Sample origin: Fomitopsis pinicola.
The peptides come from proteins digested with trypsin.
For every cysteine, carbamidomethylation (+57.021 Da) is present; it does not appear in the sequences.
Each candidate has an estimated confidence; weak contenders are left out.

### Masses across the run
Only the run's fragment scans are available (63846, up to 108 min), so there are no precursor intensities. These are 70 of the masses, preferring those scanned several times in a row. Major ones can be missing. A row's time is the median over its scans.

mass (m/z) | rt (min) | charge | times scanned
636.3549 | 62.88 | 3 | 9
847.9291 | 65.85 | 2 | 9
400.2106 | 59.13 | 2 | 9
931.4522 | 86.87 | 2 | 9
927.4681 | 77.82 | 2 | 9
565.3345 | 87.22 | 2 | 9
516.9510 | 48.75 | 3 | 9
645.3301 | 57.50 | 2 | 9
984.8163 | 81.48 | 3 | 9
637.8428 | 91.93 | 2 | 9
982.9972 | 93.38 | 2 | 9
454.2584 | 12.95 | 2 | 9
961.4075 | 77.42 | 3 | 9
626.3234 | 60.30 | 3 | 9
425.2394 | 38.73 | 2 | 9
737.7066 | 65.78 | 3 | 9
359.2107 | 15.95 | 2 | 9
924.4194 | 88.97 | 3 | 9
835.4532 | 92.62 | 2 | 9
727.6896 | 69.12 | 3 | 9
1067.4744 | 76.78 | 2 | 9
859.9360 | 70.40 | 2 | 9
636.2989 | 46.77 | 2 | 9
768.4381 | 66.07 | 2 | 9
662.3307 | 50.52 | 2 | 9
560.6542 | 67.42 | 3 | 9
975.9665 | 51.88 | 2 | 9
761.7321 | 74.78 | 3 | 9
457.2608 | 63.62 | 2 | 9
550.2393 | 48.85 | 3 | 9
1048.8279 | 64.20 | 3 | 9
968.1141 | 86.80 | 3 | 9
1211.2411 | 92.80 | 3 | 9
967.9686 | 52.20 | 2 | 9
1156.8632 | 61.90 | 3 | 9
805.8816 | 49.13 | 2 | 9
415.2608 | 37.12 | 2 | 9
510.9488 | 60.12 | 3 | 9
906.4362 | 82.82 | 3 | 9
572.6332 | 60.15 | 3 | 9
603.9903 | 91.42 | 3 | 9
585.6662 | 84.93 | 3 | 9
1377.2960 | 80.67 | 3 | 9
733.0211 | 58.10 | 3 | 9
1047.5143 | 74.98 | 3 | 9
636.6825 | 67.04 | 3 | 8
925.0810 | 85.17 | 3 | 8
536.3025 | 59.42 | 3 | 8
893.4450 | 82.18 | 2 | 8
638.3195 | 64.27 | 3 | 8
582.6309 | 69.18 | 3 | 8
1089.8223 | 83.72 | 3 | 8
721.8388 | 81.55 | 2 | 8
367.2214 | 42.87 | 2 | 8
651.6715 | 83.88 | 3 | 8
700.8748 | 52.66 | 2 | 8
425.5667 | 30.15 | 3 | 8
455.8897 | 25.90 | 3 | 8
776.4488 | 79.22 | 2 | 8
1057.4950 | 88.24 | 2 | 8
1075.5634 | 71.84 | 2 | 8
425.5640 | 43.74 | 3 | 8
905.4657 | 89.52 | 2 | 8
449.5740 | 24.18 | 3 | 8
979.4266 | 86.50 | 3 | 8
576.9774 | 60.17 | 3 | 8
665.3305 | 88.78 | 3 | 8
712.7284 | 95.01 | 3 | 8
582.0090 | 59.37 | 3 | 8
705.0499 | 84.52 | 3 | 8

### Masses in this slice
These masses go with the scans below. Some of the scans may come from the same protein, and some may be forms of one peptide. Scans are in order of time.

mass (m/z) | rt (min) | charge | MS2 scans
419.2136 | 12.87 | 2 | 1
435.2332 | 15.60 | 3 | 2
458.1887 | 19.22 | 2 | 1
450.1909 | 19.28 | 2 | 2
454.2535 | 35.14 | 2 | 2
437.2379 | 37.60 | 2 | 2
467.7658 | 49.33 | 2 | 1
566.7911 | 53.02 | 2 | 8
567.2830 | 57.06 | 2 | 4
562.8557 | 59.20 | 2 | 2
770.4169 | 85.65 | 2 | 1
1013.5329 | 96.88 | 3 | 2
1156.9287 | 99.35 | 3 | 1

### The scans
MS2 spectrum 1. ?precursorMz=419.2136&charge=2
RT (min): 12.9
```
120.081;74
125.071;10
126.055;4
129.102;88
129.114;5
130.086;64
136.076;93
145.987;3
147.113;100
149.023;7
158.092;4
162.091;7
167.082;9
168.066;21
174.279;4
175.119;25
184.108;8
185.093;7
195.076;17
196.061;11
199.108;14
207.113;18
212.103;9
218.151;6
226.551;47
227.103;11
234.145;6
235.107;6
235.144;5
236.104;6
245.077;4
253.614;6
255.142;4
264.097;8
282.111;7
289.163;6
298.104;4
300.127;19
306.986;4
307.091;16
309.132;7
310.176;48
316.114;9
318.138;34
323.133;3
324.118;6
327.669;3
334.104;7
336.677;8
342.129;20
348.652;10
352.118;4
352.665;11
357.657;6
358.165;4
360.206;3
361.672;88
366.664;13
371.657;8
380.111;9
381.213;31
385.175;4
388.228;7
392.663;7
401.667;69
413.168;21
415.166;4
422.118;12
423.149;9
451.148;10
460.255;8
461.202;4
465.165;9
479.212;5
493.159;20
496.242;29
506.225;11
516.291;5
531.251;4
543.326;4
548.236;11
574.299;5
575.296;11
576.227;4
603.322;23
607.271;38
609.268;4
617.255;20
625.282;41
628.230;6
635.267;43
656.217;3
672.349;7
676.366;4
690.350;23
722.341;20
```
Candidate peptides:
  FSSQVNR (confidence 90%)
Explained peaks: 120.081 imm. F, 129.114 imm. R, 158.092 y1-NH3, 175.119 y1, 207.113 a2, 235.107 b2, 289.163 y2, 336.677 y6-H2O²⁺, 388.228 y3, 516.291 y4, 531.251 b5-H2O, 603.322 y5, 672.349 y6-H2O, 690.350 y6

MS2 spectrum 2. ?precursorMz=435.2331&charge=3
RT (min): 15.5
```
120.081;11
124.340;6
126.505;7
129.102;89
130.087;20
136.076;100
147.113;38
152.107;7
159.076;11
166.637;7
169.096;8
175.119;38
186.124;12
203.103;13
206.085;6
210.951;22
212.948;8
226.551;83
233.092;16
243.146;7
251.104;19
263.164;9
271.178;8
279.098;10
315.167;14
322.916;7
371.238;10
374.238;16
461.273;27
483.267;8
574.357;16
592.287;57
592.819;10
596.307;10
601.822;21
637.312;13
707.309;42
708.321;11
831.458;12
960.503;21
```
Candidate peptides:
  TGGKEQELSGGIK (confidence 99%)
Explained peaks: 129.102 y1-H2O, 130.087 y1-NH3, 147.113 y1, 159.076 b2, 243.146 internal-GGK, 315.167 internal-GKE, 374.238 y4, 461.273 y5, 574.357 y6, 592.819 y12-H2O²⁺, 601.822 y12²⁺, 831.458 y8, 960.503 y9

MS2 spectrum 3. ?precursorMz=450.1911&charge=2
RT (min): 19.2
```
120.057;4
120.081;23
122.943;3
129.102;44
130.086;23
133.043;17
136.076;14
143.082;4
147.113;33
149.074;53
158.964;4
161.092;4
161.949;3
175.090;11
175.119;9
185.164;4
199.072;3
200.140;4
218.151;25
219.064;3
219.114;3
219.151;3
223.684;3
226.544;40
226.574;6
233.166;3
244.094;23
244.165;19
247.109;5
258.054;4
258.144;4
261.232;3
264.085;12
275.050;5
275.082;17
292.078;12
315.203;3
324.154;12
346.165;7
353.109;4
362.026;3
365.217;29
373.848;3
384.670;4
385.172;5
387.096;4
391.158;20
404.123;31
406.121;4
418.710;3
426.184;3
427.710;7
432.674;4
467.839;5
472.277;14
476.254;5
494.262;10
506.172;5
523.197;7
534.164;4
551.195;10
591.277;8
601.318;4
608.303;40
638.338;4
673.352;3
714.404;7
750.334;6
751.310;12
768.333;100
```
Candidate peptides:
  MCNEFAK (confidence 99%)
Explained peaks: 120.081 imm. F, 129.102 y1-H2O, 130.086 y1-NH3, 133.043 imm. C(cam), 147.113 y1, 200.140 y2-H2O, 218.151 y2, 219.114 internal-FA, 244.094 internal-NE, 264.085 a2, 275.082 internal-CN, 292.078 b2, 365.217 y3, 384.670 y6²⁺, 391.158 internal-NEF, 404.123 internal-CNE, 406.121 b3, 476.254 y4-H2O, 494.262 y4, 551.195 internal-CNEF, 591.277 y5-NH3, 608.303 y5, 751.310 y6-NH3, 768.333 y6

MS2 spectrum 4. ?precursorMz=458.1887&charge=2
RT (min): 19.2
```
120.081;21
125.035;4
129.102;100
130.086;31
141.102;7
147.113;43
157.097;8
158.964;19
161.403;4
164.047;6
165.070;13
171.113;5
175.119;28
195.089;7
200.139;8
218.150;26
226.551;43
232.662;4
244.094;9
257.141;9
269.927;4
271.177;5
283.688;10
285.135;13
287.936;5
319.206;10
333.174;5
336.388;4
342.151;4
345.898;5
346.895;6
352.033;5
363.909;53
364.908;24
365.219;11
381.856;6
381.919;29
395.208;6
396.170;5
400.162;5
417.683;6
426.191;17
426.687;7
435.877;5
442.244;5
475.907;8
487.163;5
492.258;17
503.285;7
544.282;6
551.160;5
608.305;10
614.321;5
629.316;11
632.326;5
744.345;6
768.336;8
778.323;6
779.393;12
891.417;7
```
Against scan 3, the neutral mass is about 16.00 Da heavier. Shared peaks include that scan's y1, y2, y3, y5 and y6.
Candidate peptides:
  M[Oxidation]CNEFAK (confidence 99%)
Explained peaks: 120.081 imm. F, 129.102 y1-H2O, 130.086 y1-NH3, 147.113 y1, 200.139 y2-H2O, 218.150 y2, 365.219 y3, 426.191 p-CH4SO²⁺, 487.163 b4-CH4SO, 551.160 b4, 608.305 y5, 768.336 y6
Apparently also in the isolation window: GVEGHFDHPYGR/3 at m/z 457.55, with 157.097 b2, 175.119 y1, 395.208 y3, 492.258 y4, 629.316 y5, 744.345 y6, 891.417 y7

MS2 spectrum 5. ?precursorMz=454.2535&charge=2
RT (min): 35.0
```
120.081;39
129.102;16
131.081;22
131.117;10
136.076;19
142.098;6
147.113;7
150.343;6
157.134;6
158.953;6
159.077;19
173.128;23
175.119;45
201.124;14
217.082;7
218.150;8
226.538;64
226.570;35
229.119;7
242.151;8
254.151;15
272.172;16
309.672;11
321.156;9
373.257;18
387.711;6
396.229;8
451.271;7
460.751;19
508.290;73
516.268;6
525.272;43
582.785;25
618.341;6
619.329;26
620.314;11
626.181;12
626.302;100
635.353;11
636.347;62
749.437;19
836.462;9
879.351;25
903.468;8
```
Candidate peptides:
  ASLQGLYR (confidence 99%)
Explained peaks: 131.081 a2, 136.076 imm. Y, 159.077 b2, 175.119 y1, 254.151 b3-H2O, 321.156 y2-NH3, 451.271 y3, 508.290 y4, 619.329 y5-NH3, 636.347 y5, 749.437 y6, 836.462 y7

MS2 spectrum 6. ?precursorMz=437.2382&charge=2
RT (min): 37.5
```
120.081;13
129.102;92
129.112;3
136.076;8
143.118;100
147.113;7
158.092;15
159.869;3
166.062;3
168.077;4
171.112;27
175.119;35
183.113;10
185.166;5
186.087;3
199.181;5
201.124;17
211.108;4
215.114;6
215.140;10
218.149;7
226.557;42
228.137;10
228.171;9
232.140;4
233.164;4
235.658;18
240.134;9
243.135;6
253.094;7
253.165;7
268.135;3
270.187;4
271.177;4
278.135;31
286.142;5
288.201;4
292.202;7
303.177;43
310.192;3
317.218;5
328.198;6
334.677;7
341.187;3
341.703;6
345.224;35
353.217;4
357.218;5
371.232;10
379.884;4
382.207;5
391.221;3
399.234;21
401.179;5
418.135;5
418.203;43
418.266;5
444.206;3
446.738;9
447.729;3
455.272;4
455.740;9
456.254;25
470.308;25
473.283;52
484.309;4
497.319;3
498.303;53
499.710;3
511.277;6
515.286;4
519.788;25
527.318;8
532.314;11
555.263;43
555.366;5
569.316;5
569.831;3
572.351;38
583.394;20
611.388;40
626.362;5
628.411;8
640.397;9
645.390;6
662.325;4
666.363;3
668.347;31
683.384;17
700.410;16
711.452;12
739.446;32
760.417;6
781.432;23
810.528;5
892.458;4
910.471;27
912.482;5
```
Candidate peptides:
  [Acetyl]-ADINTVAK (confidence 90%)
Explained peaks: 129.102 y1-H2O, 147.113 y1, 201.124 y2-NH3, 218.149 y2, 317.218 y3, 418.266 y4, 515.286 y5-NH3, 532.314 y5, 645.390 y6, 760.417 y7
Apparently also in the isolation window: GIVKEIIHDAGR/3 at m/z 436.59, with 171.112 b2, 175.119 y1, 232.140 y2, 303.177 y3, 418.203 y4, 527.318 b5, 555.263 y5, 668.347 y6, 781.432 y7, 910.471 y8

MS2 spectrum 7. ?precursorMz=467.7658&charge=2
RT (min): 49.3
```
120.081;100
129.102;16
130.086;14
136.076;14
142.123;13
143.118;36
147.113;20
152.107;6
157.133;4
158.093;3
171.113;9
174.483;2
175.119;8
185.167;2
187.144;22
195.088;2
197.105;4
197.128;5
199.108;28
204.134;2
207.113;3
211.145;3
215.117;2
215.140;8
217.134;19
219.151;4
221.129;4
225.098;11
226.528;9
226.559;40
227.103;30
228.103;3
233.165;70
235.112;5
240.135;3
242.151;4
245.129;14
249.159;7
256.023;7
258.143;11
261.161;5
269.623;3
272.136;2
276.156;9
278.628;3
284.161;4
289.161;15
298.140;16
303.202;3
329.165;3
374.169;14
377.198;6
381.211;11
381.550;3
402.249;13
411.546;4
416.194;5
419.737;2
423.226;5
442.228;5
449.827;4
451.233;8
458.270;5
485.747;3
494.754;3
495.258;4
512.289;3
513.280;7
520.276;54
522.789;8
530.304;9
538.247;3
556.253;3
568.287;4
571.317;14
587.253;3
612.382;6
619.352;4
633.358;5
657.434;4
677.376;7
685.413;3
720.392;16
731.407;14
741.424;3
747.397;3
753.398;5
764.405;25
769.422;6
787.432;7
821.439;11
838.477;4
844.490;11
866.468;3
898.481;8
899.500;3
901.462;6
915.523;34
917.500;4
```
Candidate peptides:
  LTSLPFEK (confidence 99%)
Explained peaks: 120.081 imm. F, 129.102 y1-H2O, 130.086 y1-NH3, 147.113 y1, 187.144 a2, 197.128 b2-H2O, 215.140 b2, 258.143 y2-H2O, 276.156 y2, 284.161 b3-H2O, 374.169 internal-PFE, 423.226 y3, 520.276 y4, 633.358 y5, 720.392 y6, 821.439 y7

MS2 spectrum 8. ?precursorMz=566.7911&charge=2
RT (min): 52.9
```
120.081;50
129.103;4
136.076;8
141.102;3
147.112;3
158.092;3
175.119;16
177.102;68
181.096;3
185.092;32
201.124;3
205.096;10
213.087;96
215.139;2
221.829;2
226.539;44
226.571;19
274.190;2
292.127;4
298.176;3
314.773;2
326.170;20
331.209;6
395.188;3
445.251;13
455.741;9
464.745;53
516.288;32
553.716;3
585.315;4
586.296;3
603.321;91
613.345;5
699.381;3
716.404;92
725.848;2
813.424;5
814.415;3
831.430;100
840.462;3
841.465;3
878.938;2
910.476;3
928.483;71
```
Candidate peptides:
  GFPDLSANGVR (confidence 99%)
Explained peaks: 120.081 imm. F, 158.092 y1-NH3, 175.119 y1, 177.102 a2, 185.092 internal-PD-CO, 201.124 internal-LS, 205.096 b2, 213.087 internal-PD, 274.190 y2, 326.170 internal-PDL, 331.209 y3, 445.251 y4, 455.741 y9-H2O²⁺, 464.745 y9²⁺, 516.288 y5, 585.315 y6-H2O, 586.296 y6-NH3, 603.321 y6, 699.381 y7-NH3, 716.404 y7, 813.424 y8-H2O, 831.430 y8, 910.476 y9-H2O, 928.483 y9

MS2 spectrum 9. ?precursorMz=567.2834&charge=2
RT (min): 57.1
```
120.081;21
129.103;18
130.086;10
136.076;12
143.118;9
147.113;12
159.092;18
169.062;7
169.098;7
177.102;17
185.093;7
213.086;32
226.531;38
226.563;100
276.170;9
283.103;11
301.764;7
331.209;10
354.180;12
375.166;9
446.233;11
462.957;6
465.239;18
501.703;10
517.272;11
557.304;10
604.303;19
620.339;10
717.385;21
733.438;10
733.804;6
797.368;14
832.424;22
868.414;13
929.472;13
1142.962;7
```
Compared with scan 8, the neutral mass is about 0.98 Da heavier. Shared peaks include scan 8's y3. Moved by the same mass: that scan's y4 to 446.233, y5 to 517.272, y6 to 604.303, y7 to 717.385, y8 to 832.424.
Candidate peptides:
  GFPDLSAN[Deamidated]GVR (confidence 99%)
Explained peaks: 120.081 imm. F, 177.102 a2, 331.209 y3, 446.233 y4, 465.239 y9²⁺, 517.272 y5, 604.303 y6, 717.385 y7, 832.424 y8, 929.472 y9

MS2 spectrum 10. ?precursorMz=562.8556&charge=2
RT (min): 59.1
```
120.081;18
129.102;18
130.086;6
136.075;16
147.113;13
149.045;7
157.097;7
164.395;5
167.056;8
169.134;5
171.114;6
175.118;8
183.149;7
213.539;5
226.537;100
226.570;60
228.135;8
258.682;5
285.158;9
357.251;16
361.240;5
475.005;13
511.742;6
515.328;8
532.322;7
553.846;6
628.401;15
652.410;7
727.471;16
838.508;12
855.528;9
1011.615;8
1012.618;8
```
Candidate peptides:
  LGVQVLGTPIK (confidence 99%)
Explained peaks: 129.102 y1-H2O, 130.086 y1-NH3, 147.113 y1, 171.114 b2, 285.158 internal-GVQ, 357.251 y3, 515.328 y5, 553.846 p-H2O²⁺, 628.401 y6, 727.471 y7, 838.508 y8-NH3, 855.528 y8, 1011.615 y10, 1012.618 y10 isotope

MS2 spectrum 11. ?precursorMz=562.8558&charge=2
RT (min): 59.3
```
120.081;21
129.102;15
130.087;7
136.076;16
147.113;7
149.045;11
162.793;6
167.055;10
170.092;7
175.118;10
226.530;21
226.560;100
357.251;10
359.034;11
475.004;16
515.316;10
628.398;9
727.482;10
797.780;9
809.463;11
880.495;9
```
The same precursor as scan 10 and at about the same time. The peaks in common include scan 10's y1, y3, y5, y6 and y7.
Candidate peptides:
  LGVQVLGTPIK (confidence 99%)
Explained peaks: 129.102 y1-H2O, 130.087 y1-NH3, 147.113 y1, 357.251 y3, 515.316 y5, 628.398 y6, 727.482 y7

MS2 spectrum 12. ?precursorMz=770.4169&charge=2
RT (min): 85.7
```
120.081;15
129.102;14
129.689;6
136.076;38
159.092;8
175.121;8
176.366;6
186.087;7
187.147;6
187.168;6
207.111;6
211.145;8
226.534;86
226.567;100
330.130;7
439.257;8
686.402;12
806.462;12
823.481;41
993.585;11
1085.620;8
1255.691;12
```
Candidate peptides:
  NAVDFGIPLLNNPR (confidence 65%)
  NAVDFGLPLLNNPR (confidence 25%)
These differ only by I and L, which have the same mass.
Explained peaks, assuming the first: 120.081 imm. F, 175.121 y1, 186.087 b2, 806.462 y7-NH3, 823.481 y7, 993.585 y9, 1255.691 y11

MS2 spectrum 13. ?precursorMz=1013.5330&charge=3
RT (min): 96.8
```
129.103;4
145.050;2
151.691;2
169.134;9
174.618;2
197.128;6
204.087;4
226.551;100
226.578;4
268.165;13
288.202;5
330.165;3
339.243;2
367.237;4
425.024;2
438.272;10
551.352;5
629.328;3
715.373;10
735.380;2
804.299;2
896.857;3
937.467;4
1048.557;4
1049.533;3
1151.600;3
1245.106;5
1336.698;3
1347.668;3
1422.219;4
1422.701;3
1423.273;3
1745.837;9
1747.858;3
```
Candidate peptides:
  PVAVALWSLEVKPGEDGIESFVPQSDLR (confidence 90%)
Explained peaks: 169.134 a2, 197.128 b2, 268.165 b3, 288.202 y2, 330.165 internal-SLE, 367.237 b4, 438.272 b5, 551.352 b6, 715.373 y6, 937.467 y17²⁺, 1048.557 y9, 1151.600 y21²⁺, 1336.698 y24²⁺, 1347.668 y12, 1745.837 y16

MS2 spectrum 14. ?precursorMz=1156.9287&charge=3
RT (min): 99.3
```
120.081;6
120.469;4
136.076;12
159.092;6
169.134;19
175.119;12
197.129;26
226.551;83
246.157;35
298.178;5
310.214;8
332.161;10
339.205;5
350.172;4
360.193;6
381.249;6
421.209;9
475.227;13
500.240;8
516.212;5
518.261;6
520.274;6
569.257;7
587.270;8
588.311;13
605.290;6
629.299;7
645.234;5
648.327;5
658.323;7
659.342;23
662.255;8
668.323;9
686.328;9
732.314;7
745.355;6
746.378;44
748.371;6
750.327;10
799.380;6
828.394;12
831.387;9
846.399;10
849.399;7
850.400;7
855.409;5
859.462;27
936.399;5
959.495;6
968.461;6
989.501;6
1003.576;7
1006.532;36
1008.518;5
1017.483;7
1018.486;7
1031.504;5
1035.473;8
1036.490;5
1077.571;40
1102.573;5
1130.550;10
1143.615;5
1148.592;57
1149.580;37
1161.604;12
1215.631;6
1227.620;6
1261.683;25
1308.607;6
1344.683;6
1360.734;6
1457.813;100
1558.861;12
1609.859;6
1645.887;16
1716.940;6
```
Candidate peptides:
  YSVAVDDVWLPVYGTSASTPVIAAFLSAINDAR (confidence 99%)
Explained peaks: 120.081 imm. F, 136.076 imm. Y, 159.092 imm. W, 169.134 internal-PV-CO, 175.119 y1, 197.129 internal-PV, 246.157 y2, 298.178 internal-TPV, 310.214 internal-LPV, 332.161 b3-H2O, 350.172 b3, 360.193 internal-PVY, 381.249 internal-PVIA, 421.209 b4, 475.227 y4, 516.212 internal-DDVW, 518.261 internal-PVYGT, 520.274 b5, 588.311 y5, 605.290 internal-PVYGTS, 659.342 y6, 732.314 b7-H2O, 746.378 y7, 750.327 b7, 831.387 b8-H2O, 849.399 b8, 850.400 b8 isotope, 859.462 y8, 989.501 y9-NH3, 1006.532 y9, 1035.473 b9, 1077.571 y10, 1102.573 y32³⁺, 1130.550 b10-H2O, 1148.592 y11, 1227.620 b11-H2O, 1261.683 y12, 1344.683 b12, 1457.813 y14, 1558.861 y15, 1609.859 y31²⁺, 1645.887 y16, 1716.940 y17

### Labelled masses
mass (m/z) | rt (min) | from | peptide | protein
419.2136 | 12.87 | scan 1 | FSSQVNR | Ammonium-dependent carbamoyl phosphate synthetase (S8FML4)
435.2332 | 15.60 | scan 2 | TGGKEQELSGGIK | FK506-binding protein (S8DYZ1)
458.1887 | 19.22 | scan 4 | M[Oxidation]CNEFAK | tripeptidyl-peptidase II (S8EJ40)
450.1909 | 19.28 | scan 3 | MCNEFAK | tripeptidyl-peptidase II (S8EJ40)
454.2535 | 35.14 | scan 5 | ASLQGLYR | Nuclear transport factor 2 (S8FAE3)
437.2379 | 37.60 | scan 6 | [Acetyl]-ADINTVAK | Nuclear transport factor 2 (S8FAE3)
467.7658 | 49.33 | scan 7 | LTSLPFEK | Nuclear transport factor 2 (S8FAE3)
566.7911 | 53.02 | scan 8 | GFPDLSANGVR | tripeptidyl-peptidase II (S8EJ40)
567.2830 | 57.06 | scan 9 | GFPDLSAN[Deamidated]GVR | tripeptidyl-peptidase II (S8EJ40)
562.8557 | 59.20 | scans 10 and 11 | LGVQVLGTPIK | Ammonium-dependent carbamoyl phosphate synthetase (S8FML4)
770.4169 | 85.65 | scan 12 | NAVDFGIPLLNNPR (I or L uncertain) | Ammonium-dependent carbamoyl phosphate synthetase (S8FML4)
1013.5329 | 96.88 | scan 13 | PVAVALWSLEVKPGEDGIESFVPQSDLR | FK506-binding protein (S8DYZ1)
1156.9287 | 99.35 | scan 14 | YSVAVDDVWLPVYGTSASTPVIAAFLSAINDAR | tripeptidyl-peptidase II (S8EJ40)

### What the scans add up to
- Scans 1, 10, 11 and 12: 3 peptides of Ammonium-dependent carbamoyl phosphate synthetase (FOMPIDRAFT_95678, S8FML4, Fomitopsis schrenkii). These scans cover residues 188-198, 440-446 and 1113-1126 of its 1167 residues.
- Scans 2 and 13: 2 peptides of FK506-binding protein (FOMPIDRAFT_1024919, S8DYZ1, Fomitopsis schrenkii). These scans cover residues 2-29 and 261-273 of its 374 residues.
- Scans 3, 4, 8, 9 and 14: 3 peptides of tripeptidyl-peptidase II (FOMPIDRAFT_1158787, S8EJ40, Fomitopsis schrenkii). These scans cover residues 405-411 and 528-571 of its 639 residues.
- Scans 5, 6 and 7: 3 peptides of Nuclear transport factor 2 (FOMPIDRAFT_1024593, S8FAE3, Fomitopsis schrenkii). These scans cover residues 2-9, 24-31 and 53-60 of its 125 residues.